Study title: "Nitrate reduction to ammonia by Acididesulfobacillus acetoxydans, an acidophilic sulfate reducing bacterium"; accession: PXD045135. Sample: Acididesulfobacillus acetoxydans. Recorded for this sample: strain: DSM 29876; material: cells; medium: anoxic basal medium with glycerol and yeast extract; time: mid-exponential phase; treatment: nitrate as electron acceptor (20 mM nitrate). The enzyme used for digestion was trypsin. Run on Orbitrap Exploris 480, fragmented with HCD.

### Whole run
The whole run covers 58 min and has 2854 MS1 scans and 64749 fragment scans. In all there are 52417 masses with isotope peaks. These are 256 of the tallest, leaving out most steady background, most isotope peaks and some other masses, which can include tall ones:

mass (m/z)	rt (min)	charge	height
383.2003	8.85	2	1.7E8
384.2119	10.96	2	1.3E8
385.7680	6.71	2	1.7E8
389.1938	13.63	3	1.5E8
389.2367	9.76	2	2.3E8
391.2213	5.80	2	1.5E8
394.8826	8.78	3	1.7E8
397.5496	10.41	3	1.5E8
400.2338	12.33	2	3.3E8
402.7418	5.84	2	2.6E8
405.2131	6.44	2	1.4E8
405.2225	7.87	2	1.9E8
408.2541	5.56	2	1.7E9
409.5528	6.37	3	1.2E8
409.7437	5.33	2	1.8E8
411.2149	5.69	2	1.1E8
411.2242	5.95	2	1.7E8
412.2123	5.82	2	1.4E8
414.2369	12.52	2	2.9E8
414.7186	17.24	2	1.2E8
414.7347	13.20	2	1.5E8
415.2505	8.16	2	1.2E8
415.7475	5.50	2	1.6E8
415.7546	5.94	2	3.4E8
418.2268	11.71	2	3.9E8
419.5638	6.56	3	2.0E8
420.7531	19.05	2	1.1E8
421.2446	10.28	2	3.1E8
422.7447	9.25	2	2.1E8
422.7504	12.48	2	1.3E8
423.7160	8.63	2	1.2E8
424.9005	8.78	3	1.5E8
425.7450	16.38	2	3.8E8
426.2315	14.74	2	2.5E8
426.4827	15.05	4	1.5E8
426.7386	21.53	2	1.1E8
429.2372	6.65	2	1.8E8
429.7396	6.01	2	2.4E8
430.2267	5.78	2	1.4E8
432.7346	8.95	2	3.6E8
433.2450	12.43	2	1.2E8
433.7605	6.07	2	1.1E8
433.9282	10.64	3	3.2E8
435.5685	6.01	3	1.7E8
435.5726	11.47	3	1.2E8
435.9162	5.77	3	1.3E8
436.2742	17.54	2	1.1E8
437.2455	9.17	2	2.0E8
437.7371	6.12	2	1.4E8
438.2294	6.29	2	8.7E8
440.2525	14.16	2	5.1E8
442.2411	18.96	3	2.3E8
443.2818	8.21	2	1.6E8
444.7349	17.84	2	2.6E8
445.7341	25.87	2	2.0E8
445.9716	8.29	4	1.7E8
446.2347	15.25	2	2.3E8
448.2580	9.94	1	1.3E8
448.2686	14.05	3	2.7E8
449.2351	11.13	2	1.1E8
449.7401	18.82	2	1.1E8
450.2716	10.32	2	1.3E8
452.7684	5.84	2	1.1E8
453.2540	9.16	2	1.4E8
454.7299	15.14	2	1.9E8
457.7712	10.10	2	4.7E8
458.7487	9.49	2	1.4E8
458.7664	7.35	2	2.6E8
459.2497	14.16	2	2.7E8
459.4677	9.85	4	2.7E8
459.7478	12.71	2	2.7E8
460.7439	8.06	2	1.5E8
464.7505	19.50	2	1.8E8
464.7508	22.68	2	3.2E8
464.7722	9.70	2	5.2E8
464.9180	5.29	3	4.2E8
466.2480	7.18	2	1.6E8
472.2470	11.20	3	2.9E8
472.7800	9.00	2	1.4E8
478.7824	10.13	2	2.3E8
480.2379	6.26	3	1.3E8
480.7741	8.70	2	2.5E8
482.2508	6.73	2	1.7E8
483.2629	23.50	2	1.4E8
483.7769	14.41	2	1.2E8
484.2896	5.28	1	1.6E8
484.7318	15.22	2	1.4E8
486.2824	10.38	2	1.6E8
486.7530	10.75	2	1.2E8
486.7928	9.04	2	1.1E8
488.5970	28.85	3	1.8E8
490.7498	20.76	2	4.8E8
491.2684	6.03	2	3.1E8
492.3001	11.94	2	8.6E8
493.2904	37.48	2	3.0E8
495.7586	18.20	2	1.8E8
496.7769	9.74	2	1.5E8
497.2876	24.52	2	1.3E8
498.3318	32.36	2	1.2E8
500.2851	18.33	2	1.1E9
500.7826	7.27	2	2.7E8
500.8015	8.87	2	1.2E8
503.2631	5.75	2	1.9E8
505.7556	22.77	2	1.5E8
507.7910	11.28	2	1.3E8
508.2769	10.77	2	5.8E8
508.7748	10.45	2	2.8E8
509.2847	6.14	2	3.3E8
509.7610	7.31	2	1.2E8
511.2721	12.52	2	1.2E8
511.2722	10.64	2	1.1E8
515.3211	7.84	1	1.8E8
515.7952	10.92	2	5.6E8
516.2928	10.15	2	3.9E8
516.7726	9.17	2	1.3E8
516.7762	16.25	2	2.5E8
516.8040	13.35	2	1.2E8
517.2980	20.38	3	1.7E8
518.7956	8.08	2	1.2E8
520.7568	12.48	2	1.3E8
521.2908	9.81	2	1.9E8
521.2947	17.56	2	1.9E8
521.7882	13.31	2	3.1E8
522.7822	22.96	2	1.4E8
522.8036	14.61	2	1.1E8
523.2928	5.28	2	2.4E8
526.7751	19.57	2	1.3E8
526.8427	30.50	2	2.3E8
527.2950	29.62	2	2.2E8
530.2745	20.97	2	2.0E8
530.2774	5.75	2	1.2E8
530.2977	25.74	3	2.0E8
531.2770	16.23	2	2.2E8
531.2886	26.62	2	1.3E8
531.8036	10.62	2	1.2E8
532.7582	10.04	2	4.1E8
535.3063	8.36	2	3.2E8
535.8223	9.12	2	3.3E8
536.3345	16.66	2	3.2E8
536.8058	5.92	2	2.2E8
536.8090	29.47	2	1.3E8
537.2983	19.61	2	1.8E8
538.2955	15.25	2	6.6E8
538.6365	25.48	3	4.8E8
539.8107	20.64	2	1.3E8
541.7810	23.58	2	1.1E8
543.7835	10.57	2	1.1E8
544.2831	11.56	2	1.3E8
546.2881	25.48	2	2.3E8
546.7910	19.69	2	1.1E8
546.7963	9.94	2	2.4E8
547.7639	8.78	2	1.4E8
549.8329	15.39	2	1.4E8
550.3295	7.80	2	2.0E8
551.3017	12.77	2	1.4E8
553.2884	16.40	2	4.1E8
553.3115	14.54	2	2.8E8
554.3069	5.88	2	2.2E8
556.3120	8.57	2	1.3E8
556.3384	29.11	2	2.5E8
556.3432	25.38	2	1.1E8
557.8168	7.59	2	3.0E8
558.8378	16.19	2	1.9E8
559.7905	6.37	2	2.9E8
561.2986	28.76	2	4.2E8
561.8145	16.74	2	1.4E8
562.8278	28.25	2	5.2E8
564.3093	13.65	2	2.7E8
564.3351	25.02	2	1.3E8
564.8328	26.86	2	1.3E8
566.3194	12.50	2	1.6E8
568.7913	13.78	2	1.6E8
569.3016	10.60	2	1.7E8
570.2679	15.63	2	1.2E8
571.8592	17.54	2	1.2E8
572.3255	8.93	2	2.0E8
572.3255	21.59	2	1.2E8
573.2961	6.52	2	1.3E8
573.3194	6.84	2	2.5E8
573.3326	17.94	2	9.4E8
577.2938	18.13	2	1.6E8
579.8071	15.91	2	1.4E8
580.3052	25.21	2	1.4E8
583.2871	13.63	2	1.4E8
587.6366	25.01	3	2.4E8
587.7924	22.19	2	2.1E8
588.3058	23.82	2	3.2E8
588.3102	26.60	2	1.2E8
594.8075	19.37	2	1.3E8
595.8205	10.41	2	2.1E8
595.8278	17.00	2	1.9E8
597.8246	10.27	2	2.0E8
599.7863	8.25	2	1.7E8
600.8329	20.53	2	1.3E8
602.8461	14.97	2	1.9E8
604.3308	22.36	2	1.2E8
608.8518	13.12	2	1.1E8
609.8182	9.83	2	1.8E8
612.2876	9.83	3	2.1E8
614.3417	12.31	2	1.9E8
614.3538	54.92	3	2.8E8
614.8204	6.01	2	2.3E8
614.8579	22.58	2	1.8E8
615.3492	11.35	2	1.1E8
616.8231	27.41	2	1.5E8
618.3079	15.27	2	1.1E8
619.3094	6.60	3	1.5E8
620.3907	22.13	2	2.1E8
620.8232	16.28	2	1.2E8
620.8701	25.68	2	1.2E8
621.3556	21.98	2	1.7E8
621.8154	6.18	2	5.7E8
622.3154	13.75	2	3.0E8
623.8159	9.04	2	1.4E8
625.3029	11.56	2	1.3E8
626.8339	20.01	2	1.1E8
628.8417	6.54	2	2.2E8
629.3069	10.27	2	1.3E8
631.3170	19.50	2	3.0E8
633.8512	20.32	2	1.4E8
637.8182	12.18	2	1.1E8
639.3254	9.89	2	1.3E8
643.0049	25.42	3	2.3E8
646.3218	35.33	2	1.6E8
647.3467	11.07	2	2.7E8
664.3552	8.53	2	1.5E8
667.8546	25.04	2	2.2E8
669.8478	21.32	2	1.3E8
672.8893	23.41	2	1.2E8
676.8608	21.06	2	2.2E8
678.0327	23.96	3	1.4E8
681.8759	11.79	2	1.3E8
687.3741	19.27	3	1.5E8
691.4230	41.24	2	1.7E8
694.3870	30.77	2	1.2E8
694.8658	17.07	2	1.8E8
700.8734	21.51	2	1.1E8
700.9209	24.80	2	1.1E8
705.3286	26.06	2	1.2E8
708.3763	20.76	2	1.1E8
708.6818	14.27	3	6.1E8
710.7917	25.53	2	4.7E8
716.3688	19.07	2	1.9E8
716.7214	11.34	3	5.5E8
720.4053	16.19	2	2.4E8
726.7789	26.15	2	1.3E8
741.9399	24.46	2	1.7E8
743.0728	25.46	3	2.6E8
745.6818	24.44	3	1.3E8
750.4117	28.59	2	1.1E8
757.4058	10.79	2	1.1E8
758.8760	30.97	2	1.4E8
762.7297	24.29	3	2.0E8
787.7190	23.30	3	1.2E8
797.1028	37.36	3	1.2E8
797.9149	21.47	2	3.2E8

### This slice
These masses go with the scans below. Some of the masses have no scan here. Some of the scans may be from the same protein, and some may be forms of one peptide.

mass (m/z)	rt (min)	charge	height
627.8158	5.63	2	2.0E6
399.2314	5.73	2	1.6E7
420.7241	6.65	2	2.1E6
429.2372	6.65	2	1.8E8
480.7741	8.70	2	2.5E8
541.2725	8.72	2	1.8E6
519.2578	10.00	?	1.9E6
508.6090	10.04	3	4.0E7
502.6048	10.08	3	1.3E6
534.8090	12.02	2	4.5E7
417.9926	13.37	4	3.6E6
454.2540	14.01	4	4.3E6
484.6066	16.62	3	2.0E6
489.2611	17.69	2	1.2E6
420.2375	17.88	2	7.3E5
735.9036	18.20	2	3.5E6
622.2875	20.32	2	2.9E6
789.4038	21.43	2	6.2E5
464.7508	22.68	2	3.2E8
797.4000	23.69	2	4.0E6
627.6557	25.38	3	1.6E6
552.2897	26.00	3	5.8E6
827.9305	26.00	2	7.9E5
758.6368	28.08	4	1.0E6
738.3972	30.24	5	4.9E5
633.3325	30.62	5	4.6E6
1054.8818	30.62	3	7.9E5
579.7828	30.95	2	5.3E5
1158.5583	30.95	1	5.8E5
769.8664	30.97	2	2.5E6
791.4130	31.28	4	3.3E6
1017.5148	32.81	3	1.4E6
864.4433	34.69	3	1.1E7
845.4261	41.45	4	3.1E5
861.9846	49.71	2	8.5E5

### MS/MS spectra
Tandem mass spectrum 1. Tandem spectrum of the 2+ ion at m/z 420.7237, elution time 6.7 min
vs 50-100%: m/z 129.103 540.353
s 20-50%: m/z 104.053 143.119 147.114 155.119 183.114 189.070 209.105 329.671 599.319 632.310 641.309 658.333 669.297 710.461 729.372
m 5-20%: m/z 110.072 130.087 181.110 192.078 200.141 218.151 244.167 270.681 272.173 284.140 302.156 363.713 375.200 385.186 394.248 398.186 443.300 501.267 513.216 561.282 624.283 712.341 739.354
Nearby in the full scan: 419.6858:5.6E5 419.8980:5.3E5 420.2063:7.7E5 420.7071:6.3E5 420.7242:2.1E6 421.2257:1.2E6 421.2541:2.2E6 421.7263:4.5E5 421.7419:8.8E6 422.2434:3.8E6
Possible sequences: none found

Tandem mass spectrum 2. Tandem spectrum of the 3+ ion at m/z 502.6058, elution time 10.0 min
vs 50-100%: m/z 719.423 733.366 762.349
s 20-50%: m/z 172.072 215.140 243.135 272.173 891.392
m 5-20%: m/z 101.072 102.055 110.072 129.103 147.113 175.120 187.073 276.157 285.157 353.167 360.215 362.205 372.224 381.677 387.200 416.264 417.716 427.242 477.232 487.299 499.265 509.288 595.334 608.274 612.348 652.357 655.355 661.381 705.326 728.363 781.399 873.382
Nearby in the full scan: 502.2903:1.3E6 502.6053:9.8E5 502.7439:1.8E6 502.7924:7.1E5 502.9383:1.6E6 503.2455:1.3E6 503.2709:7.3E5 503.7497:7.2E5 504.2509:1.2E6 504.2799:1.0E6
Possible sequences: unknown

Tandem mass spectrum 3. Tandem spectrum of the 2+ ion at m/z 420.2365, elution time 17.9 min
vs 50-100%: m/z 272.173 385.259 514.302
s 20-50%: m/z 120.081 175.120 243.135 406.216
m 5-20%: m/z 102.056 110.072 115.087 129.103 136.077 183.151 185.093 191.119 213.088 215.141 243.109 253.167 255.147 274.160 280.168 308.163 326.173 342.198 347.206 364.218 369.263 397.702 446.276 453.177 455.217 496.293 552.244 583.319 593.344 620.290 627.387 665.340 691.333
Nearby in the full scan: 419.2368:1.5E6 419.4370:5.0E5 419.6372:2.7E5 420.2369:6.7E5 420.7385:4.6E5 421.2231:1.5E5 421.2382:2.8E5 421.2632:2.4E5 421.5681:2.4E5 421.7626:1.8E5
Possible sequences:
- VPELPER: 0.50
Protein: ATPase associated with various cellular activities AAA 5 (DEACI_0222, A0A8S0X701), if the peptide is right
Matched peaks: {"Imm-E": 102.056, "y1+": 175.120, "b3-H2O+": 308.163, "b3+": 326.173, "y4-H2O+": 496.293, "y4+": 514.302, "b6+": 665.340}

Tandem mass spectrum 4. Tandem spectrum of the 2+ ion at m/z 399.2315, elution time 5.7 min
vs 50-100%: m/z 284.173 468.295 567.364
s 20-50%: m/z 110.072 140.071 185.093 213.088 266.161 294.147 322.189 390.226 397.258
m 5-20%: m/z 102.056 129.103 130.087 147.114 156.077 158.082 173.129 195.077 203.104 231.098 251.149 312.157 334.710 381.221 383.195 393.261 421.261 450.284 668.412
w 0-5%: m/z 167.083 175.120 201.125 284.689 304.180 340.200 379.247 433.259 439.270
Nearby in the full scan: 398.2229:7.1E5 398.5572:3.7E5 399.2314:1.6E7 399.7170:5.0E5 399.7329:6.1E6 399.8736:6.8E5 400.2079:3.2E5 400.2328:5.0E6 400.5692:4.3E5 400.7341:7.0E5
Possible sequences:
- ETVALHK: 0.99
Protein: ATPase associated with various cellular activities AAA 5 (DEACI_0222, A0A8S0X701)
Matched peaks: {"a1+": 102.056, "Imm-H": 110.072, "y1-H2O+": 129.103, "y1-NH3+": 130.087, "y1+": 147.114, "int(TV-CO)": 173.129, "int(TV)": 201.125, "a2+": 203.104, "b2-H2O+": 213.088, "b2+": 231.098, "int(LH)": 251.149, "y2-H2O+": 266.161, "y2+": 284.173, "b3-H2O+": 312.157, "int(ALH)": 322.189, "y6++": 334.710, "y3-H2O+": 379.247, "b4-H2O+": 383.195, "precursor-H2O++": 390.226, "y3+": 397.258, "int(VALH)": 421.261, "y4-H2O+": 450.284, "y4+": 468.295, "y5+": 567.364, "y6+": 668.412}

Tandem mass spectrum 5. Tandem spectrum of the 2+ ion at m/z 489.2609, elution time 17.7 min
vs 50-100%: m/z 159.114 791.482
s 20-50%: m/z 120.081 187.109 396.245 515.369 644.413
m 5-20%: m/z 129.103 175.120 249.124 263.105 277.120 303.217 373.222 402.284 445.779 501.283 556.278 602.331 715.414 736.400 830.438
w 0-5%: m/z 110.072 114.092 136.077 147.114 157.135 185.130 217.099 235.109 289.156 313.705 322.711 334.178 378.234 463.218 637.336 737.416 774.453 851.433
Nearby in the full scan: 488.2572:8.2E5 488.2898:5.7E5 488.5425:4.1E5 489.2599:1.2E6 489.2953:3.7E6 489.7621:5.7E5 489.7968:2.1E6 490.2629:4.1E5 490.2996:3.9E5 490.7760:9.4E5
Possible sequences:
- FDLTQPTR: 0.99
Protein: Heme-binding protein A (DEACI_2838, A0A8S0Y3K4)
Matched peaks: {"Imm-F": 120.081, "y1+": 175.120, "a2+": 235.109, "b2+": 263.105, "y3+": 373.222, "y4+": 501.283, "y5+": 602.331, "y6+": 715.414, "y7+": 830.438}

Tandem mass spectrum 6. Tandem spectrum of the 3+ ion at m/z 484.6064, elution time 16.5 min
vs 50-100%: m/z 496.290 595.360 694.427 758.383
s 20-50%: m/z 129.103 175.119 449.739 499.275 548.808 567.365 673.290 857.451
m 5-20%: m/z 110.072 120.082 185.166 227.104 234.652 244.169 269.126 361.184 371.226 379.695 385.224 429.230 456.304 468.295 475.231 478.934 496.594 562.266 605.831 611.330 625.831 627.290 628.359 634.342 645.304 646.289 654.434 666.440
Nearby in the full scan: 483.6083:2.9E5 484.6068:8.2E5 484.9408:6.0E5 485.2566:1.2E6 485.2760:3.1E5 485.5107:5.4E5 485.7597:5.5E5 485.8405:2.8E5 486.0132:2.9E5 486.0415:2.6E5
Possible sequences:
- ERPLVVLT[Dehydrated]SNGER: 0.85
- ERPLVVLTS[Dehydrated]NGER: 0.05
Positional isomers that this scan does not fully resolve.
Protein: ATPase associated with various cellular activities AAA 5 (DEACI_0222, A0A8S0X701)
Matched peaks for the leading candidate: {"y1+": 175.119, "b2-NH3+": 269.126, "y3+": 361.184, "y7++": 379.695, "y8++": 429.230, "a4+": 468.295, "y4+": 475.231, "precursor-NH3+++": 478.934, "b4+": 496.290, "y5+": 562.266, "a5+": 567.365, "b5+": 595.360, "y6-H2O+": 627.290, "y6+": 645.304, "b6+": 694.427, "y7+": 758.383, "y8+": 857.451}

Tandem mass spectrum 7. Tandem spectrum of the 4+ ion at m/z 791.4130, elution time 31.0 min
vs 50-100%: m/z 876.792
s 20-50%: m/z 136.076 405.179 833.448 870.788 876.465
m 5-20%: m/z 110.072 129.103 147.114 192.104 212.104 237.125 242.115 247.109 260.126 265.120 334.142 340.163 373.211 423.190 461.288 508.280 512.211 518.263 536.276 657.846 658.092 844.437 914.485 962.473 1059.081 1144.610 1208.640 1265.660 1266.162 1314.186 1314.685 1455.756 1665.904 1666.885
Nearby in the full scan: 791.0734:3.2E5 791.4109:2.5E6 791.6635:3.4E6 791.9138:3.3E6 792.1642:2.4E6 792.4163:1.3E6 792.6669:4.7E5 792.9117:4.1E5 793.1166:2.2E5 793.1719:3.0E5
Possible sequences:
- YTSALPNQGDLSLHPIGTGPFMFKEWKK: 0.90
Protein: Heme-binding protein A (DEACI_2838, A0A8S0Y3K4)
Matched peaks: {"Imm-H": 110.072, "y1-H2O+": 129.103, "Imm-Y": 136.076, "y1+": 147.114, "int(PN)": 212.104, "a2+": 237.125, "int(TSA-H2O)": 242.115, "b2-H2O+": 247.109, "int(TSA)": 260.126, "b2+": 265.120, "b3-H2O+": 334.142, "int(PNQ)": 340.163, "int(TSAL)": 373.211, "b4-H2O+": 405.179, "b4+": 423.190, "y3+": 461.288, "a5+": 508.280, "int(PNQGD)": 512.211, "b5-H2O+": 518.263, "b5+": 536.276, "y14++": 833.448, "y23+++": 876.465, "y23+++ isotope": 876.792, "y20++": 1144.610, "y21++": 1208.640, "y22++": 1265.660, "y22++ isotope": 1266.162, "y23++": 1314.186, "y23++ isotope": 1314.685, "y12+": 1455.756, "y14+": 1665.904}

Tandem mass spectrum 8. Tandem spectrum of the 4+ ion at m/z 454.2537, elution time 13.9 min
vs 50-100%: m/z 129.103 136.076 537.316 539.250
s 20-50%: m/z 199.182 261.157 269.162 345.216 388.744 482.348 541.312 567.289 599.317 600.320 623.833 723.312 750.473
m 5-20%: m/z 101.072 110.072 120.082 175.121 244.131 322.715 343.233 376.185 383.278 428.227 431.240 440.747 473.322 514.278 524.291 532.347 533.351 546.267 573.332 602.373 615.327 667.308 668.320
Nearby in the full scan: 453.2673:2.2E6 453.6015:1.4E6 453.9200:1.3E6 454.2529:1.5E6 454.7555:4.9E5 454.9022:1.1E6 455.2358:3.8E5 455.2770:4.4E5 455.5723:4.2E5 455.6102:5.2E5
Possible sequences:
- LVRNPHYFLKDAQGR: 0.90
Protein: Heme-binding protein A (DEACI_2838, A0A8S0Y3K4)
Matched peaks: {"Imm-Q": 101.072, "Imm-H": 110.072, "Imm-F": 120.082, "Imm-Y": 136.076, "y1+": 175.121, "y4+": 431.240, "b7++": 440.747, "b8++": 514.278, "y5+": 546.267}
Another precursor seems to contribute: LIRVPNGAYDNK (3+), giving y2+ 261.157, y3+ 376.185, b3+ 383.278, b4+ 482.348, y4+ 539.250, y6+ 667.308, b7+ 750.473

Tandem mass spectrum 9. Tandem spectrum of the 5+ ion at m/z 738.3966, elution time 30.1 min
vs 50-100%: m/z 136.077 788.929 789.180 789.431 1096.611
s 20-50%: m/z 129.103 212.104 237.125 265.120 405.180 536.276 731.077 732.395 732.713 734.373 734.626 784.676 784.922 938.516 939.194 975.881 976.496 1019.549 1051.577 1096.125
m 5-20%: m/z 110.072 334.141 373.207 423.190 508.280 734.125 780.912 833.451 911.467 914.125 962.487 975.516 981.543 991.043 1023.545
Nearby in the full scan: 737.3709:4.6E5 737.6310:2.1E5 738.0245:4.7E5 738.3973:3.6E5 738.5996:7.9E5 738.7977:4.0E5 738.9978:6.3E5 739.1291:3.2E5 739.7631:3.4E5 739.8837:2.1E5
Against scan 7, this peptide measures about 525.32 Da heavier. The peaks in common include that scan's b2+, b4+ and b5+. Shifted by that mass, divided by the ion's charge: scan 7's y14++ to 1096.125 (y19++ here), y23+++ to 1051.577 (y28+++ here).
Possible sequences:
- YTSALPNQGDLSLHPIGTGPFMFKEWKKGQVIK: 0.60
Protein: Heme-binding protein A (DEACI_2838, A0A8S0Y3K4), if the peptide is right
Matched peaks: {"Imm-H": 110.072, "y1-H2O+": 129.103, "Imm-Y": 136.077, "a2+": 237.125, "b2+": 265.120, "b3-H2O+": 334.141, "int(TSAL)": 373.207, "b4-H2O+": 405.180, "b4+": 423.190, "a5+": 508.280, "b5+": 536.276, "y19+++": 731.077, "y25+++": 938.516, "y17++": 991.043, "y28+++": 1051.577, "y19++": 1096.125}

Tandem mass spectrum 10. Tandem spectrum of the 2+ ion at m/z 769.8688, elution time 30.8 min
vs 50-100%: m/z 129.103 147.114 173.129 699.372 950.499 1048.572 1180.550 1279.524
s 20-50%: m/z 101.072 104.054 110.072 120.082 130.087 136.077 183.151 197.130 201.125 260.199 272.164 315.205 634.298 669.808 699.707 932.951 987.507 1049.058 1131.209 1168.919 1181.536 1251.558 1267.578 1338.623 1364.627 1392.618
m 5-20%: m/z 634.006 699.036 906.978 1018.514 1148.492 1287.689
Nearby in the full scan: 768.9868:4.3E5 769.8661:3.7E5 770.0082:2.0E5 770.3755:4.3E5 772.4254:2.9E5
Possible sequences:
- SIASPGESYFSMIK with a sodium ion in place of a proton (+21.982 Da) (unlocalised): 0.40
Protein: Heme-binding protein A (DEACI_2838, A0A8S0Y3K4), if the peptide is right
Matched peaks: {"Imm-M": 104.054, "Imm-F": 120.082, "y1-H2O+": 129.103, "y1-NH3+": 130.087, "Imm-Y": 136.077, "y1+": 147.114, "a2+": 173.129, "b2+": 201.125, "y2+": 260.199, "b3+": 272.164, "y11++": 634.298, "y12++": 669.808, "b11+": 1148.492, "y10+": 1180.550, "y11+": 1267.578, "b12+": 1279.524, "y12+": 1338.623, "a13+": 1364.627, "b13+": 1392.618}

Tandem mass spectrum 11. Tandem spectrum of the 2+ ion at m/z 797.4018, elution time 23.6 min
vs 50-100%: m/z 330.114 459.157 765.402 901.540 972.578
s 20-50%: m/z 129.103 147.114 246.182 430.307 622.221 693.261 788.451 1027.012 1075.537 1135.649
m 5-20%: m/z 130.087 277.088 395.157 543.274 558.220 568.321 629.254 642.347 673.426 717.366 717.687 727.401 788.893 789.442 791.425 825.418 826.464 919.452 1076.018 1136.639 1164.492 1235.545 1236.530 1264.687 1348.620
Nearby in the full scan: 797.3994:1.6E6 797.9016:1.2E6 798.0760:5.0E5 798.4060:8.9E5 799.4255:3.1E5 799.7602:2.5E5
Possible sequences:
- [Gln->pyro-Glu]-QAM[Oxidation]EYAIDKDALVK: 0.99
Protein: Heme-binding protein A (DEACI_2838, A0A8S0Y3K4)
Matched peaks: {"y1-H2O+": 129.103, "y1-NH3+": 130.087, "y1+": 147.114, "y2+": 246.182, "int(M[Oxidation]E)": 277.088, "b3+": 330.114, "b4-CH4SO+": 395.157, "y4+": 430.307, "b4+": 459.157, "b5-CH4SO+": 558.220, "y10++": 568.321, "b5+": 622.221, "y6+": 673.426, "b6+": 693.261, "precursor-CH4SO++": 765.402, "y7+": 788.451, "precursor-NH3++": 788.893, "y8+": 901.540, "y9+": 972.578, "y10+": 1135.649, "b10+": 1164.492, "b11+": 1235.545, "y11+": 1264.687, "b12+": 1348.620}

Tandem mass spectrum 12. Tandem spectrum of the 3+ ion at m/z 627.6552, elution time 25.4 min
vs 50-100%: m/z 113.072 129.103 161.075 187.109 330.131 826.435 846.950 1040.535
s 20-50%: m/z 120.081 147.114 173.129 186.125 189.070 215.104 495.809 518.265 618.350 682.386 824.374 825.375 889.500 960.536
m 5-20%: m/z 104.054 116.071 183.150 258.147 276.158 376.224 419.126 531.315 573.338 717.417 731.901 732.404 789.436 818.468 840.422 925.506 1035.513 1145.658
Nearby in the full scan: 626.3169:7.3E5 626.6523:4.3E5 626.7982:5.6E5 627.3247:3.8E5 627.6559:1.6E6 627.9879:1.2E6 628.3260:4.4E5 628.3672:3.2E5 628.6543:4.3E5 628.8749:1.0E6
Possible sequences:
- GMDDVFAGKAATVSGVVEK: 0.99
Protein: Heme-binding protein A (DEACI_2838, A0A8S0Y3K4)
Matched peaks: {"Imm-M": 104.054, "Imm-F": 120.081, "y1-H2O+": 129.103, "y1+": 147.114, "a2+": 161.075, "b2+": 189.070, "y2-H2O+": 258.147, "y2+": 276.158, "b4+": 419.126, "y5+": 531.315, "y12++": 573.338, "y6+": 618.350, "y14++": 682.386, "y7+": 717.417, "y16++": 789.436, "y8+": 818.468, "y17++": 846.950, "y9+": 889.500, "y10+": 960.536, "y12+": 1145.658}
Another precursor seems to contribute: DVDVSSYLTQK (2+), giving b2+ 215.104, b3+ 330.131, y3+ 376.224, y7+ 826.435, y8+ 925.506, y9+ 1040.535

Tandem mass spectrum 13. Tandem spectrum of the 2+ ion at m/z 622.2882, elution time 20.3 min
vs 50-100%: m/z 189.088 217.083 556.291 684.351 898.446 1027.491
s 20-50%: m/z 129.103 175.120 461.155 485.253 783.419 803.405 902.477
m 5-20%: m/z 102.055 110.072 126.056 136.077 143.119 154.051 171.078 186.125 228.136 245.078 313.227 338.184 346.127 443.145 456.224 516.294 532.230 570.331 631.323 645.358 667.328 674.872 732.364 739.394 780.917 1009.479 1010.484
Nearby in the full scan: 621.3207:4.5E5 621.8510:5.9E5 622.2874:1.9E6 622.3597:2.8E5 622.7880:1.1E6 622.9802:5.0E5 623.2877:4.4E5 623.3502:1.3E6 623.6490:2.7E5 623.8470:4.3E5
Possible sequences:
- SEEDVQAFYR: 0.99
Protein: ATPase associated with various cellular activities AAA 5 (DEACI_0222, A0A8S0X701)
Matched peaks: {"Imm-E": 102.055, "Imm-Y": 136.077, "y1+": 175.120, "a2+": 189.088, "b2+": 217.083, "int(VQ)": 228.136, "int(ED)": 245.078, "y2+": 338.184, "b3+": 346.127, "b4-H2O+": 443.145, "b4+": 461.155, "y3+": 485.253, "y4+": 556.291, "y5-NH3+": 667.328, "y5+": 684.351, "y6+": 783.419, "y7+": 898.446, "y8-H2O+": 1009.479, "y8-H2O+ isotope": 1010.484, "y8+": 1027.491}

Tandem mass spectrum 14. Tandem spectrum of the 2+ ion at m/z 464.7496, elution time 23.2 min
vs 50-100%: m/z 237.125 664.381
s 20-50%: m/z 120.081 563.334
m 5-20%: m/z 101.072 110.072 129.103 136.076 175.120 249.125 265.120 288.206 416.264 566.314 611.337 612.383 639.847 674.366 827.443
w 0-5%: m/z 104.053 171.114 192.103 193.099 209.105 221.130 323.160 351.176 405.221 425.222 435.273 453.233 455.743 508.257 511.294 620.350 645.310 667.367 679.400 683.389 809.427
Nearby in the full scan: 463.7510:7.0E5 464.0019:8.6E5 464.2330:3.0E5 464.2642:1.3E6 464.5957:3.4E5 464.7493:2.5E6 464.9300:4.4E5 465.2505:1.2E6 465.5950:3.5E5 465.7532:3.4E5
Possible sequences:
- TYTFQLR: 0.99
Protein: Heme-binding protein A (DEACI_2838, A0A8S0Y3K4)
Matched peaks: {"Imm-Q": 101.072, "Imm-F": 120.081, "Imm-Y": 136.076, "y1+": 175.120, "int(TF-CO)": 221.130, "a2+": 237.125, "int(TF)": 249.125, "b2+": 265.120, "y2+": 288.206, "y6-H2O++": 405.221, "y3+": 416.264, "precursor-H2O++": 455.743, "y4+": 563.334, "y5+": 664.381, "y6-H2O+": 809.427, "y6+": 827.443}

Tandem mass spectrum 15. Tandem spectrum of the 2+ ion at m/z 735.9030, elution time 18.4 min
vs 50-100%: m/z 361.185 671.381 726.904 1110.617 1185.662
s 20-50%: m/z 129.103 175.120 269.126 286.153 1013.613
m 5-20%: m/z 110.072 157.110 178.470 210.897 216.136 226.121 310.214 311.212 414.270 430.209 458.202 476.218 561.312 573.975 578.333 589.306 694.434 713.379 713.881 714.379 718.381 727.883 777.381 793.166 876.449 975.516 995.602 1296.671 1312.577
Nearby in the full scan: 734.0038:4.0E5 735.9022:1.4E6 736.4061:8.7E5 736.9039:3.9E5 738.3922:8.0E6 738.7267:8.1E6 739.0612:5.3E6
Against scan 6, the neutral mass is about 18.99 Da heavier. Recurring here: scan 6's b6+, y1+ and y3+. Moved by the same mass: that scan's y7+ to 777.381, y8+ to 876.449.
Possible sequences:
- ERPLVVLTSN[Deamidated]GER: 0.99
Protein: ATPase associated with various cellular activities AAA 5 (DEACI_0222, A0A8S0X701)
Matched peaks: {"y1-H2O+": 157.110, "y1+": 175.120, "b2-NH3+": 269.126, "b2+": 286.153, "int(PLV)": 310.214, "y3+": 361.185, "y8-NH3++": 430.209, "y4-H2O+": 458.202, "y4+": 476.218, "b5-NH3+": 578.333, "y12++": 671.381, "b6+": 694.434, "precursor-H2O++": 726.904, "y7+": 777.381, "y8+": 876.449, "y9+": 975.516, "b9+": 995.602, "b10+": 1110.617, "y11+": 1185.662, "b12+": 1296.671}

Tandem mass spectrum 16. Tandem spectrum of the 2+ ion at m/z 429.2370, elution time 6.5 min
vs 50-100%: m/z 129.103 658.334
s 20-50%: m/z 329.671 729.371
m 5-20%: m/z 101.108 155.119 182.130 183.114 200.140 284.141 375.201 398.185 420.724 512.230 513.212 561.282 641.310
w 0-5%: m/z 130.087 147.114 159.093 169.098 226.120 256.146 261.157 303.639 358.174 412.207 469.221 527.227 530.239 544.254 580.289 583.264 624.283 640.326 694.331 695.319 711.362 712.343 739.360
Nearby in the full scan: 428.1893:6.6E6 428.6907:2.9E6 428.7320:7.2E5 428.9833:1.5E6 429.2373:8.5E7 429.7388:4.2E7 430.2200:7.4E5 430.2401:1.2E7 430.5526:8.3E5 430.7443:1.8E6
Possible sequences:
- KAPWNNK: 0.99
Protein: Heme-binding protein A (DEACI_2838, A0A8S0Y3K4)
Matched peaks: {"a1+": 101.108, "y1-H2O+": 129.103, "y1-NH3+": 130.087, "y1+": 147.114, "Imm-W": 159.093, "int(AP)": 169.098, "b2-H2O+": 182.130, "b2-NH3+": 183.114, "b2+": 200.140, "int(PW-CO)": 256.146, "y2+": 261.157, "int(PW)": 284.141, "y5++": 329.671, "y3-NH3+": 358.174, "y3+": 375.201, "int(PWN)": 398.185, "precursor-NH3++": 420.724, "int(APWN)": 469.221, "int(PWNN)": 512.230, "y4-NH3+": 544.254, "y4+": 561.282, "b5-NH3+": 580.289, "y5-NH3+": 641.310, "y5+": 658.334, "b6-NH3+": 694.331, "b6+": 711.362, "y6-NH3+": 712.343, "y6+": 729.371}

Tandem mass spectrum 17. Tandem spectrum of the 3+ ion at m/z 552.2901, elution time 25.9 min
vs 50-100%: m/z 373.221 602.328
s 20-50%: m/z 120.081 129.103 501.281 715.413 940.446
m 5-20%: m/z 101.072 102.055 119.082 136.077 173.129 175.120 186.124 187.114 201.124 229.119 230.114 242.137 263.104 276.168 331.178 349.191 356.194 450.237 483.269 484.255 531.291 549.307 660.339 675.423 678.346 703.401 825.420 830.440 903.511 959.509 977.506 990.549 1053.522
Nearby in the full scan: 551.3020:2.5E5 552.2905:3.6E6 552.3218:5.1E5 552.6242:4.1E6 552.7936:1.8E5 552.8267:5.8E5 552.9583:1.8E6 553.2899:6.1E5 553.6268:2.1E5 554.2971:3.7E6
Against scan 5, the neutral mass is about 677.34 Da heavier. Shared peaks include that scan's y1+, y3+, y4+, y5+, y6+ and y7+. Moved by the same mass: that scan's b2+ to 940.446 (b8+ here).
Possible sequences:
- GKYTVEFDLTQPTR: 0.99
Protein: Heme-binding protein A (DEACI_2838, A0A8S0Y3K4)
Matched peaks: {"Imm-Q": 101.072, "Imm-E": 102.055, "Imm-F": 120.081, "Imm-Y": 136.077, "int(TV-CO)": 173.129, "y1+": 175.120, "b2+": 186.124, "y3++": 187.114, "int(TV)": 201.124, "int(VE)": 229.119, "int(TQ)": 230.114, "y4-H2O++": 242.137, "int(FD)": 263.104, "y2+": 276.168, "b3-H2O+": 331.178, "b3+": 349.191, "y3-NH3+": 356.194, "y3+": 373.221, "b4+": 450.237, "y4-H2O+": 483.269, "y4-NH3+": 484.255, "y4+": 501.281, "b5-H2O+": 531.291, "b5+": 549.307, "y5+": 602.328, "b6-H2O+": 660.339, "b6+": 678.346, "y6+": 715.413, "b7+": 825.420, "y7+": 830.440, "b8+": 940.446, "y8+": 977.506, "b9+": 1053.522}

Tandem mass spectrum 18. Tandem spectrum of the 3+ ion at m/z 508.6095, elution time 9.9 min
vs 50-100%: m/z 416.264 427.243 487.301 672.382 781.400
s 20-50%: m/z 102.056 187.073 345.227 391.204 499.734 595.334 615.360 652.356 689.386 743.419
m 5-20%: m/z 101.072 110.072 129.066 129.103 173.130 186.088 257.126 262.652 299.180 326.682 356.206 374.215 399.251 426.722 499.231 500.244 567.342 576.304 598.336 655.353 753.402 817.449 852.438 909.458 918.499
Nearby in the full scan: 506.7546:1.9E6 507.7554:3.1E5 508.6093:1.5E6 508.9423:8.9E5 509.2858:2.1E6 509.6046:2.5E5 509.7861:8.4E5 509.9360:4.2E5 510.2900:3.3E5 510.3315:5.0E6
Possible sequences:
- RAQAPAGEAGQAAGRI: 0.99
Protein: ATPase associated with various cellular activities AAA 5 (DEACI_0222, A0A8S0X701)
Matched peaks: {"Imm-Q": 101.072, "Imm-E": 102.056, "int(AG)": 129.066, "int(GQ)": 186.088, "int(GE)": 187.073, "int(AGQ)": 257.126, "b5++": 262.652, "b7++": 326.682, "y3+": 345.227, "b3+": 356.206, "b8++": 391.204, "a4+": 399.251, "y4+": 416.264, "b9++": 426.722, "b4+": 427.243, "y5+": 487.301, "a6+": 567.342, "b6+": 595.334, "y6-NH3+": 598.336, "y6+": 615.360, "b7+": 652.356, "y7-NH3+": 655.353, "y7+": 672.382, "y8+": 743.419, "a8+": 753.402, "b8+": 781.400, "b9+": 852.438, "b10+": 909.458}
Another precursor seems to contribute: VTQLEVSGGK (2+), giving y6+ 576.304, y7+ 689.386, y8+ 817.449, y9+ 918.499

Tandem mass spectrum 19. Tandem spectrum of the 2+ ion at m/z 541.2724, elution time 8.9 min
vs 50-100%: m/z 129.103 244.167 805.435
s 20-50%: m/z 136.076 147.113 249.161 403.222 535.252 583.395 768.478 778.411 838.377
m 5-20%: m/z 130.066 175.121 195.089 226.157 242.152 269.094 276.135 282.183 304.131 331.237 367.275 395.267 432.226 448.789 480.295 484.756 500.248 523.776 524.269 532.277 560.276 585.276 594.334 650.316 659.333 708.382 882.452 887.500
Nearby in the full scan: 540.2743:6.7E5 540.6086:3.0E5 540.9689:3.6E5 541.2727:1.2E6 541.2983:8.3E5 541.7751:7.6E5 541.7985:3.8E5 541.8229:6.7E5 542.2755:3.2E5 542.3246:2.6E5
Possible sequences:
- TW[Oxidation]KQYDPK: 0.75
Protein: Heme-binding protein A (DEACI_2838, A0A8S0Y3K4), if the peptide is right
Matched peaks: {"y1-H2O+": 129.103, "Imm-Y": 136.076, "y1+": 147.113, "y2-H2O+": 226.157, "y2+": 244.167, "a2+": 276.135, "b2+": 304.131, "b3+": 432.226, "int(KQYD)": 535.252, "y5+": 650.316, "y6+": 778.411, "b6+": 838.377}

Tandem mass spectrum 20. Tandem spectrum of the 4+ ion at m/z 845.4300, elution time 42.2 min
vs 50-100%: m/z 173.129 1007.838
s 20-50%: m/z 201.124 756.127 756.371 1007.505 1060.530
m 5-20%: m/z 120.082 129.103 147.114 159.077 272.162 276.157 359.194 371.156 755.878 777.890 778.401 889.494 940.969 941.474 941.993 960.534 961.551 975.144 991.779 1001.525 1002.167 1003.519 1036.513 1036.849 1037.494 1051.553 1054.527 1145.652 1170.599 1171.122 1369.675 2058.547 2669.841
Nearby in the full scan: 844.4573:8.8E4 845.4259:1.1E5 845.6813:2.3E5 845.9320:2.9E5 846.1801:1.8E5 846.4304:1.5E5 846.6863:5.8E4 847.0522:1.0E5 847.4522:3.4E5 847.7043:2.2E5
Compared with scan 12, the neutral mass is about 1497.75 Da heavier. Recurring here: scan 12's y1+, y2+, y9+, y10+ and y12+.
Possible sequences:
- SIASPGESYFSMIKGMDDVFAGKAATVSGVVEK: 0.90
Protein: Heme-binding protein A (DEACI_2838, A0A8S0Y3K4)
Matched peaks: {"Imm-F": 120.082, "y1-H2O+": 129.103, "y1+": 147.114, "int(AS)": 159.077, "a2+": 173.129, "b2+": 201.124, "b3+": 272.162, "y2+": 276.157, "b4+": 359.194, "int(SPGE)": 371.156, "y9+": 889.494, "y19++": 940.969, "y19++ isotope": 941.474, "y10+": 960.534, "y28+++": 975.144, "b30+++": 1002.167, "y29+++": 1007.505, "y29+++ isotope": 1007.838, "y30+++": 1036.513, "y30+++ isotope": 1036.849, "y12+": 1145.652, "y23++": 1170.599}

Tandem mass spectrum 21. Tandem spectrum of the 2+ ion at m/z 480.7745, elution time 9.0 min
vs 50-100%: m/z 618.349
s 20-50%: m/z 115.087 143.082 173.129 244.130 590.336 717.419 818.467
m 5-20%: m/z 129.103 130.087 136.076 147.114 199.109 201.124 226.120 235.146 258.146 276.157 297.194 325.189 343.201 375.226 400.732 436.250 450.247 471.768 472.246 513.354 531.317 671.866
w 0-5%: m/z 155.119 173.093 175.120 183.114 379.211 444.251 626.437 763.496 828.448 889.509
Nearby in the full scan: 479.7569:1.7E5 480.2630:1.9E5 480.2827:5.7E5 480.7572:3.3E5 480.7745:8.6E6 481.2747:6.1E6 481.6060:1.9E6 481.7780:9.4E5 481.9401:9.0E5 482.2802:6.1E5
Relative to scan 12, this peptide measures about 920.41 Da lighter. Recurring here: that scan's y1+, y2+, y5+, y6+, y7+, y8+ and y9+.
Possible sequences:
- AATVSGVVEK: 0.99
Protein: Heme-binding protein A (DEACI_2838, A0A8S0Y3K4)
Matched peaks: {"a2+": 115.087, "y1-H2O+": 129.103, "y1-NH3+": 130.087, "b2+": 143.082, "y1+": 147.114, "int(AT)": 173.093, "int(TV-CO)": 173.129, "int(TV-H2O)": 183.114, "int(TV)": 201.124, "b3-H2O+": 226.120, "b3+": 244.130, "y2-H2O+": 258.146, "y2+": 276.157, "b4-H2O+": 325.189, "b4+": 343.201, "y3+": 375.226, "y8-H2O++": 400.732, "y9-H2O++": 436.250, "precursor-H2O++": 471.768, "y5+": 531.317, "y6+": 618.349, "y7+": 717.419, "y8+": 818.467, "y9+": 889.509}

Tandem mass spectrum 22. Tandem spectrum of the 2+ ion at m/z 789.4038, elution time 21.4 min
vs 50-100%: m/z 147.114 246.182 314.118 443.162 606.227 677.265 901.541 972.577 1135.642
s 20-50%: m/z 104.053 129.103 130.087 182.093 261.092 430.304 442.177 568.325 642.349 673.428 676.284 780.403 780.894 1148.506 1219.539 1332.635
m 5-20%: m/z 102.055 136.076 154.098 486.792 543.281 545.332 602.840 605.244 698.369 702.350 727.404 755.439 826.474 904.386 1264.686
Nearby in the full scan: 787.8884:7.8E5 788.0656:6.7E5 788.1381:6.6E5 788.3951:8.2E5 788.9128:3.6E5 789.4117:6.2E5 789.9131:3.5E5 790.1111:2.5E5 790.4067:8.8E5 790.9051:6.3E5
Compared with scan 11, this peptide measures about 16.00 Da lighter. The peaks in common include scan 11's y2+, y4+, y6+, y8+, y9+, y10+, y10++ and y11+. Moved by the same mass: scan 11's b3+ to 314.118, b4+ to 443.162, b5+ to 606.227, b6+ to 677.265, b10+ to 1148.506.
Possible sequences:
- [Gln->pyro-Glu]-QAMEYAIDKDALVK: 0.99
Protein: Heme-binding protein A (DEACI_2838, A0A8S0Y3K4)
Matched peaks: {"Imm-E": 102.055, "Imm-M": 104.053, "y1-H2O+": 129.103, "y1-NH3+": 130.087, "Imm-Y": 136.076, "y1+": 147.114, "y2+": 246.182, "int(ME)": 261.092, "b3+": 314.118, "y4+": 430.304, "b4+": 443.162, "y9++": 486.792, "y5+": 545.332, "y10++": 568.325, "b5+": 606.227, "y6+": 673.428, "b6+": 677.265, "y12++": 698.369, "precursor-H2O++": 780.403, "precursor-NH3++": 780.894, "y8+": 901.541, "y9+": 972.577, "y10+": 1135.642, "b10+": 1148.506, "b11+": 1219.539, "y11+": 1264.686}

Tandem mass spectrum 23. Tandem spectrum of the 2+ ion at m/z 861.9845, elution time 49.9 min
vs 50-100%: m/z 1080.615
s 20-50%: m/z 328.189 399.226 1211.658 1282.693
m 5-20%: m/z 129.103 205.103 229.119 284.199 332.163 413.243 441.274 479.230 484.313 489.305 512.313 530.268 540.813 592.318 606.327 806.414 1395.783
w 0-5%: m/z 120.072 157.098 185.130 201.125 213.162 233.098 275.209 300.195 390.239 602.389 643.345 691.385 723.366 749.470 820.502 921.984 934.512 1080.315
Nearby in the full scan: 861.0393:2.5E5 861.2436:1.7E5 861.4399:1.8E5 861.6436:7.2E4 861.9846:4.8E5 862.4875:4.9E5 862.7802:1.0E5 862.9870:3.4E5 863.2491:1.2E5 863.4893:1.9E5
Possible sequences:
- LDVLAMPYAFIVDKK: 0.99
Protein: Heme-binding protein A (DEACI_2838, A0A8S0Y3K4)
Matched peaks: {"y1-H2O+": 129.103, "int(LA)": 185.130, "a2+": 201.125, "int(VL)": 213.162, "b2+": 229.119, "y2+": 275.209, "int(VLA)": 284.199, "a3+": 300.195, "b3+": 328.189, "int(PYA)": 332.163, "y3+": 390.239, "int(DVLA)": 399.226, "b4+": 441.274, "int(PYAF)": 479.230, "a5+": 484.313, "y4+": 489.305, "b5+": 512.313, "y9++": 540.813, "int(PYAFI)": 592.318, "y5+": 602.389, "y10++": 606.327, "b6+": 643.345, "int(PYAFIV)": 691.385, "y6+": 749.470, "y7+": 820.502, "y9+": 1080.615, "y10+": 1211.658, "y11+": 1282.693, "y12+": 1395.783}

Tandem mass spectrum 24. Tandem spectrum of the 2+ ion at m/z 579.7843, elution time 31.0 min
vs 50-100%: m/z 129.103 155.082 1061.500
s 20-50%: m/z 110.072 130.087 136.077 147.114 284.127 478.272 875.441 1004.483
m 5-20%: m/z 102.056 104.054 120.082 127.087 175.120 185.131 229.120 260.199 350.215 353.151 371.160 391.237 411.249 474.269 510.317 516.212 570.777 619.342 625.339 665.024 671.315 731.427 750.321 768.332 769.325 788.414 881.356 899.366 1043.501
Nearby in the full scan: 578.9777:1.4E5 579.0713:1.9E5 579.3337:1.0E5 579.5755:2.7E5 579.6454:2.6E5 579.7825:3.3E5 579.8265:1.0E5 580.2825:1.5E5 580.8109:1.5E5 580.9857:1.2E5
Possible sequences:
- PGESYFSMIK: 0.99
Protein: Heme-binding protein A (DEACI_2838, A0A8S0Y3K4)
Matched peaks: {"Imm-E": 102.056, "Imm-M": 104.054, "Imm-F": 120.082, "a2+": 127.087, "y1-H2O+": 129.103, "y1-NH3+": 130.087, "Imm-Y": 136.077, "y1+": 147.114, "b2+": 155.082, "y2+": 260.199, "b3+": 284.127, "b4-H2O+": 353.151, "b4+": 371.160, "y3+": 391.237, "y4+": 478.272, "b5-H2O+": 516.212, "precursor-H2O++": 570.777, "y5+": 625.339, "b7-H2O+": 750.321, "b7+": 768.332, "y6+": 788.414, "y7+": 875.441, "b8-H2O+": 881.356, "b8+": 899.366, "y8+": 1004.483, "y9-H2O+": 1043.501, "y9+": 1061.500}

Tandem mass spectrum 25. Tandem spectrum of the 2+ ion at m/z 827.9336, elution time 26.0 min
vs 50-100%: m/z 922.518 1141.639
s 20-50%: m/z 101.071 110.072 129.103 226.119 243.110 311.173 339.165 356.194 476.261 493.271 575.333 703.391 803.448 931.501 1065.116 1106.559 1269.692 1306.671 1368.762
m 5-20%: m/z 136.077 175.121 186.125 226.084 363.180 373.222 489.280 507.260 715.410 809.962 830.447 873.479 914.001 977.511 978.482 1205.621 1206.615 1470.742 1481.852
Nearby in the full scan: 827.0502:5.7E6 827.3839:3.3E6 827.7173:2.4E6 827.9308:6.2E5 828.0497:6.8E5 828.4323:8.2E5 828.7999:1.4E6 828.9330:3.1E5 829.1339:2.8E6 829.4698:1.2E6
The same neutral mass as scan 17, in a different charge state and at about the same time. Shared peaks include scan 17's b2+, y1+, y3+, y6+, y7+ and y8+.
Possible sequences:
- GKYTVEFDLTQPTR: 0.98
Protein: Heme-binding protein A (DEACI_2838, A0A8S0Y3K4)
Matched peaks: {"Imm-Q": 101.071, "Imm-Y": 136.077, "y1+": 175.121, "b2+": 186.125, "y3-NH3+": 356.194, "y3+": 373.222, "y6+": 715.410, "y7+": 830.447, "y8+": 977.511, "y9+": 1106.559, "y10+": 1205.621, "y10+ isotope": 1206.615, "y11+": 1306.671}
Another precursor seems to contribute: QNIVSVPQHIVQPLQTNVTVNR (3+), giving b2+ 243.110, y4+ 489.280, y8+ 931.501, y10+ 1141.639, y11+ 1269.692, y12+ 1368.762, y13+ 1481.852

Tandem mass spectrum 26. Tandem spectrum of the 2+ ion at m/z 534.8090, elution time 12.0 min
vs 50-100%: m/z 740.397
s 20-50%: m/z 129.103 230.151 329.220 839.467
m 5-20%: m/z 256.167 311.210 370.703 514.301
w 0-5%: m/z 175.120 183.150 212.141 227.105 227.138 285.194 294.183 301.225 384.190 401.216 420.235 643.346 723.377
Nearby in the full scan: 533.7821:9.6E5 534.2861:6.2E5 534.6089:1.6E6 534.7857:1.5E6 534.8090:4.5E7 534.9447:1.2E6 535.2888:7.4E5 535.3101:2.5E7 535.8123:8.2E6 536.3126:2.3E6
Possible sequences:
- TKVPELPER: 0.99
Protein: ATPase associated with various cellular activities AAA 5 (DEACI_0222, A0A8S0X701)
Matched peaks: {"y1+": 175.120, "b2-H2O+": 212.141, "int(PE)": 227.105, "b2+": 230.151, "a3+": 301.225, "b3-H2O+": 311.210, "b3+": 329.220, "y6++": 370.703, "y3-NH3+": 384.190, "y3+": 401.216, "y7++": 420.235, "y4+": 514.301, "y5+": 643.346, "y6-NH3+": 723.377, "y6+": 740.397, "y7+": 839.467}

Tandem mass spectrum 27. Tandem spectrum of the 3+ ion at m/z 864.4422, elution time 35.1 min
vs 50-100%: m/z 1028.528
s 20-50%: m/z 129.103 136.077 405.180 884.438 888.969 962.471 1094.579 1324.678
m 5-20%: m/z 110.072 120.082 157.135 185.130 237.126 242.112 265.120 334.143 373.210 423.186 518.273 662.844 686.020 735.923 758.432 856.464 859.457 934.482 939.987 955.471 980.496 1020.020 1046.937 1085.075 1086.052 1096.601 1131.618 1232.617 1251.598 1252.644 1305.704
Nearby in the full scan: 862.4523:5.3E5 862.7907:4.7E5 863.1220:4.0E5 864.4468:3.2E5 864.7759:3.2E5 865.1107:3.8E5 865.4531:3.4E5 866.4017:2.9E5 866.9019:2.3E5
Against scan 7, this peptide measures about 571.32 Da lighter. The peaks in common include scan 7's b2+ and b4+. Moved by the same mass, divided by the ion's charge: scan 7's y12+ to 884.438 (y8+ here), y14+ to 1094.579 (y10+ here), y23++ to 1028.528 (y19++ here).
Possible sequences:
- YTSALPNQGDLSLHPIGTGPFMFK: 0.60
Protein: Heme-binding protein A (DEACI_2838, A0A8S0Y3K4), if the peptide is right
Matched peaks: {"Imm-H": 110.072, "Imm-F": 120.082, "y1-H2O+": 129.103, "Imm-Y": 136.077, "int(AL-CO)": 157.135, "int(AL)": 185.130, "a2+": 237.126, "b2+": 265.120, "b3-H2O+": 334.143, "int(TSAL)": 373.210, "b4-H2O+": 405.180, "b4+": 423.186, "y8+": 884.438, "y9-NH3+": 980.496, "y19-NH3++": 1020.020, "y19++": 1028.528, "y20++": 1085.075, "y10+": 1094.579}

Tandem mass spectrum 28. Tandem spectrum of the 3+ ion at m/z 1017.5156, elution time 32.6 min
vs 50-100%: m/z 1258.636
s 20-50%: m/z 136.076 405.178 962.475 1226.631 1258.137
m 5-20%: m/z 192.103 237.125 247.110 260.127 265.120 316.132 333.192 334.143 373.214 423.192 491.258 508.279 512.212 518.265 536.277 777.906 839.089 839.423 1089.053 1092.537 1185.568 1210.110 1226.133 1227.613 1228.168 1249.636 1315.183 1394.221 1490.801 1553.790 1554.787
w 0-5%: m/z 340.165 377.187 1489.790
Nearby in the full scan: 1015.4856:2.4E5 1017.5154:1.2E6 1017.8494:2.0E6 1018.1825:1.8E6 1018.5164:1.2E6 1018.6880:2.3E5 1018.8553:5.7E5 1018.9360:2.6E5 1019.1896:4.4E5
Against scan 7, the neutral mass is about 112.10 Da lighter. Recurring here: that scan's b2+, b4+ and b5+. Moved by the same mass, divided by the ion's charge: that scan's y14+ to 1553.790 (y13+ here), y23++ to 1258.137 (y22++ here).
Possible sequences:
- YTSALPNQGDLSLHPIGTGPFM[Oxidation]FKEWK: 0.60
Protein: Heme-binding protein A (DEACI_2838, A0A8S0Y3K4), if the peptide is right
Matched peaks: {"Imm-Y": 136.076, "a2+": 237.125, "b2-H2O+": 247.110, "int(TSA)": 260.127, "b2+": 265.120, "y2+": 333.192, "b3-H2O+": 334.143, "int(PNQ)": 340.165, "b4-H2O+": 405.178, "b4+": 423.192, "a5+": 508.279, "int(PNQGD)": 512.212, "b5-H2O+": 518.265, "b5+": 536.277, "y9+": 1185.568, "y22-CH4SO++": 1226.133, "y22-NH3++": 1249.636, "y22++": 1258.137, "y13-CH4SO+": 1489.790, "y13-CH4SO+ isotope": 1490.801, "y13+": 1553.790, "y13+ isotope": 1554.787}

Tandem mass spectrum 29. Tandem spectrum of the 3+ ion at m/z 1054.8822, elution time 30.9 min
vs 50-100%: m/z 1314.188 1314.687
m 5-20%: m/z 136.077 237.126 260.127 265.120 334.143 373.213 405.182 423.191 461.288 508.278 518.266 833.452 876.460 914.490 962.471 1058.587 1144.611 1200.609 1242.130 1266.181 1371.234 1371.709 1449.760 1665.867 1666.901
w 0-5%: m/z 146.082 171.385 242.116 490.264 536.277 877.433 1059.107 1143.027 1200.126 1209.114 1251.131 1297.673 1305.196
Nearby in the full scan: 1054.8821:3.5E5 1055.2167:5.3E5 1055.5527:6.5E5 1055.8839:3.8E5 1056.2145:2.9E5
Same neutral mass as scan 7, in a different charge state and at about the same time. Recurring here: scan 7's b2+, b4+, b5+, y3+, y14++, y20++ and y23++.
Possible sequences:
- YTSALPNQGDLSLHPIGTGPFMFKEWKK: 0.90
Protein: Heme-binding protein A (DEACI_2838, A0A8S0Y3K4)
Matched peaks: {"Imm-Y": 136.077, "a2+": 237.126, "int(TSA-H2O)": 242.116, "int(TSA)": 260.127, "b2+": 265.120, "b3-H2O+": 334.143, "int(TSAL)": 373.213, "b4-H2O+": 405.182, "b4+": 423.191, "y3+": 461.288, "y7-NH3++": 490.264, "a5+": 508.278, "b5-H2O+": 518.266, "b5+": 536.277, "y14++": 833.452, "y18++": 1058.587, "y20++": 1144.611, "y21-NH3++": 1200.126, "y10+": 1297.673, "y23-H2O++": 1305.196, "y23++": 1314.188, "y23++ isotope": 1314.687, "y26++": 1449.760, "y14+": 1665.867}

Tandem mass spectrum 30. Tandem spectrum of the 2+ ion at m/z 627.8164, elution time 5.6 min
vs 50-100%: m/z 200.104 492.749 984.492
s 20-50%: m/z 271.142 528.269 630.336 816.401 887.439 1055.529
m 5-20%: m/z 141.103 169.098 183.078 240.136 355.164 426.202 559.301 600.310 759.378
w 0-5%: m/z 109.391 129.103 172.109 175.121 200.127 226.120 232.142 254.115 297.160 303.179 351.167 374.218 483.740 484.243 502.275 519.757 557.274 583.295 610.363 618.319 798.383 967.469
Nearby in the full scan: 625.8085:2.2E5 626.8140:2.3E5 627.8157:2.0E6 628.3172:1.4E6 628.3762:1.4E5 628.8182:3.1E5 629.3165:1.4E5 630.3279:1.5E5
Possible sequences:
- AQAPAGEAGQAAGR: 0.99
Protein: ATPase associated with various cellular activities AAA 5 (DEACI_0222, A0A8S0X701)
Matched peaks: {"int(AP-CO)": 141.103, "int(AP)": 169.098, "a2+": 172.109, "y1+": 175.121, "b2-NH3+": 183.078, "b2+": 200.104, "int(PAG)": 226.120, "y2+": 232.142, "int(APA)": 240.136, "b3-NH3+": 254.115, "b3+": 271.142, "int(QAP)": 297.160, "y3+": 303.179, "b4-NH3+": 351.167, "int(PAGE)": 355.164, "y4+": 374.218, "int(PAGEA)": 426.202, "y11-H2O++": 483.740, "y11-H2O++ isotope": 484.243, "y11++": 492.749, "y5+": 502.275, "y12-NH3++": 519.757, "y12++": 528.269, "y6+": 559.301, "y13-H2O++": 583.295, "y7+": 630.336, "y8+": 759.378, "y9-H2O+": 798.383, "y9+": 816.401, "y10+": 887.439, "y11-NH3+": 967.469, "y11+": 984.492, "y12+": 1055.529}

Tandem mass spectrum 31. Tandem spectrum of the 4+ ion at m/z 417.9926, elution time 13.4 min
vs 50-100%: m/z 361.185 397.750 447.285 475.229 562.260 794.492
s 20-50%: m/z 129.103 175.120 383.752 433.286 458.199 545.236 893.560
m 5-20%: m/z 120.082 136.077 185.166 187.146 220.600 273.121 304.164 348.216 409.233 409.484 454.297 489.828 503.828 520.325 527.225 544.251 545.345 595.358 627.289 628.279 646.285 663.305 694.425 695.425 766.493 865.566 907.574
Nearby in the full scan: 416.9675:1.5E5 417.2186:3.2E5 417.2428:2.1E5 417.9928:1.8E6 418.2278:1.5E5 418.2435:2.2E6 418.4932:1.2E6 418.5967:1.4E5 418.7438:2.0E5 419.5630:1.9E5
Compared with scan 6, the neutral mass is about 217.14 Da heavier. Recurring here: scan 6's y1+, y3+, y4+ and y5+.
Possible sequences:
- AKERPLVVLTSNGER: 0.99
Protein: ATPase associated with various cellular activities AAA 5 (DEACI_0222, A0A8S0X701)
Matched peaks: {"y1+": 175.120, "y5-NH3++": 273.121, "y2+": 304.164, "b6++": 348.216, "y3+": 361.185, "b7++": 397.750, "b8++": 447.285, "y4-NH3+": 458.199, "y4+": 475.229, "b9++": 503.828, "y5-H2O+": 544.251, "y5-NH3+": 545.236, "b10-H2O++": 545.345, "y5+": 562.260, "y6-NH3+": 646.285, "y6+": 663.305, "b6+": 695.425, "a7+": 766.493, "b7+": 794.492, "a8+": 865.566, "b8+": 893.560}

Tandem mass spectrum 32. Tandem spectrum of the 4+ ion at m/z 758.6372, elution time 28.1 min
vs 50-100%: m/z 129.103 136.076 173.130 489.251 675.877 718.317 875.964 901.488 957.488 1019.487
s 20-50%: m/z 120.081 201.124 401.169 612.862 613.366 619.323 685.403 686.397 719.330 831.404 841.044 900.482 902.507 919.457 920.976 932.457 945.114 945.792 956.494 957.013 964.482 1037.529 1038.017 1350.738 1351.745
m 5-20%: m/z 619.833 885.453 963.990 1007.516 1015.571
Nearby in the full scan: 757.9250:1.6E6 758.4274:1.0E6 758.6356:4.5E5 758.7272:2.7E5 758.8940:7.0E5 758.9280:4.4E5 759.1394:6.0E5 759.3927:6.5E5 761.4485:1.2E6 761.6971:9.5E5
Possible sequences:
- FKDKKQDFSLIPTSDYVSTLNDPNMK: 0.90
Protein: Heme-binding protein A (DEACI_2838, A0A8S0Y3K4)
Matched peaks: {"Imm-F": 120.081, "y1-H2O+": 129.103, "Imm-Y": 136.076, "int(SL-CO)": 173.130, "int(SL)": 201.124, "int(PTSD)": 401.169, "y4+": 489.251, "b10++": 619.323, "b11++": 675.877, "y6+": 718.317, "y7+": 831.404, "b15++": 875.964, "y24+++": 919.457, "y8+": 932.457, "b16++": 957.488, "y9+": 1019.487, "b8+": 1037.529, "b11+": 1350.738, "b11+ isotope": 1351.745}

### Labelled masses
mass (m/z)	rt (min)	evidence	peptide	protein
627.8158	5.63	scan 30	AQAPAGEAGQAAGR	ATPase associated with various cellular activities AAA 5 (A0A8S0X701)
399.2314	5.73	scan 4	ETVALHK	ATPase associated with various cellular activities AAA 5 (A0A8S0X701)
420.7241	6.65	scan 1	not assigned	-
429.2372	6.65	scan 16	KAPWNNK	Heme-binding protein A (A0A8S0Y3K4)
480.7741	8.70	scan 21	AATVSGVVEK	Heme-binding protein A (A0A8S0Y3K4)
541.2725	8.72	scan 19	TW[Oxidation]KQYDPK (uncertain)	Heme-binding protein A (A0A8S0Y3K4), if the peptide is right
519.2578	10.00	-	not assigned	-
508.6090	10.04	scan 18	RAQAPAGEAGQAAGRI	ATPase associated with various cellular activities AAA 5 (A0A8S0X701)
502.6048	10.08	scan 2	not assigned	-
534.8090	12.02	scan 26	TKVPELPER	ATPase associated with various cellular activities AAA 5 (A0A8S0X701)
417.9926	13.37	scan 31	AKERPLVVLTSNGER	ATPase associated with various cellular activities AAA 5 (A0A8S0X701)
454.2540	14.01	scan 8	LVRNPHYFLKDAQGR	Heme-binding protein A (A0A8S0Y3K4)
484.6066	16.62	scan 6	ERPLVVLT[Dehydrated]SNGER (site uncertain)	ATPase associated with various cellular activities AAA 5 (A0A8S0X701)
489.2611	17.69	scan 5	FDLTQPTR	Heme-binding protein A (A0A8S0Y3K4)
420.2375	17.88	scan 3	VPELPER (only a guess)	ATPase associated with various cellular activities AAA 5 (A0A8S0X701), if the peptide is right
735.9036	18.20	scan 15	ERPLVVLTSN[Deamidated]GER	ATPase associated with various cellular activities AAA 5 (A0A8S0X701)
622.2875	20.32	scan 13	SEEDVQAFYR	ATPase associated with various cellular activities AAA 5 (A0A8S0X701)
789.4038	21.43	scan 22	[Gln->pyro-Glu]-QAMEYAIDKDALVK	Heme-binding protein A (A0A8S0Y3K4)
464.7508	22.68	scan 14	TYTFQLR	Heme-binding protein A (A0A8S0Y3K4)
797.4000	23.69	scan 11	[Gln->pyro-Glu]-QAM[Oxidation]EYAIDKDALVK	Heme-binding protein A (A0A8S0Y3K4)
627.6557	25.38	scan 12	GMDDVFAGKAATVSGVVEK	Heme-binding protein A (A0A8S0Y3K4)
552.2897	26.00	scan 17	GKYTVEFDLTQPTR	Heme-binding protein A (A0A8S0Y3K4)
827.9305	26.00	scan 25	GKYTVEFDLTQPTR	Heme-binding protein A (A0A8S0Y3K4)
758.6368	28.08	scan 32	FKDKKQDFSLIPTSDYVSTLNDPNMK	Heme-binding protein A (A0A8S0Y3K4)
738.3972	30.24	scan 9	YTSALPNQGDLSLHPIGTGPFMFKEWKKGQVIK (uncertain)	Heme-binding protein A (A0A8S0Y3K4), if the peptide is right
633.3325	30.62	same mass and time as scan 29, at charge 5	YTSALPNQGDLSLHPIGTGPFMFKEWKK	Heme-binding protein A (A0A8S0Y3K4)
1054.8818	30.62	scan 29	YTSALPNQGDLSLHPIGTGPFMFKEWKK	Heme-binding protein A (A0A8S0Y3K4)
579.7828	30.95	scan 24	PGESYFSMIK	Heme-binding protein A (A0A8S0Y3K4)
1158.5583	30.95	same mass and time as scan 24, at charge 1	PGESYFSMIK	Heme-binding protein A (A0A8S0Y3K4)
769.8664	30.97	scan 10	SIASPGESYFSMIK, carrying a sodium ion in place of a proton (+21.982 Da) at an undetermined site (only a guess)	Heme-binding protein A (A0A8S0Y3K4), if the peptide is right
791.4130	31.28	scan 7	YTSALPNQGDLSLHPIGTGPFMFKEWKK	Heme-binding protein A (A0A8S0Y3K4)
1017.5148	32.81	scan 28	YTSALPNQGDLSLHPIGTGPFM[Oxidation]FKEWK (uncertain)	Heme-binding protein A (A0A8S0Y3K4), if the peptide is right
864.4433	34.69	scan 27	YTSALPNQGDLSLHPIGTGPFMFK (uncertain)	Heme-binding protein A (A0A8S0Y3K4), if the peptide is right
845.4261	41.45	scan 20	SIASPGESYFSMIKGMDDVFAGKAATVSGVVEK	Heme-binding protein A (A0A8S0Y3K4)
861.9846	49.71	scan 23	LDVLAMPYAFIVDKK	Heme-binding protein A (A0A8S0Y3K4)

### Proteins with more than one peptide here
- Scans 4, 6, 13, 15, 18, 26, 30 and 31: 7 peptides of ATPase associated with various cellular activities AAA 5 (DEACI_0222, A0A8S0X701). These scans cover residues 159-173, 202-210, 224-230, 267-276 and 300-315 of its 315 residues. Scan 3 may belong here too.
- Scans 5, 7, 8, 11, 12, 14, 16, 17, 20, 21, 22, 23, 24, 25, 29 and 32: 13 peptides of Heme-binding protein A (DEACI_2838, A0A8S0Y3K4). These scans cover residues 112-118, 145-191, 194-236, 242-256, 279-304, 324-330 and 334-347 of its 564 residues. Scans 9, 10, 19, 27 and 28 may belong here too.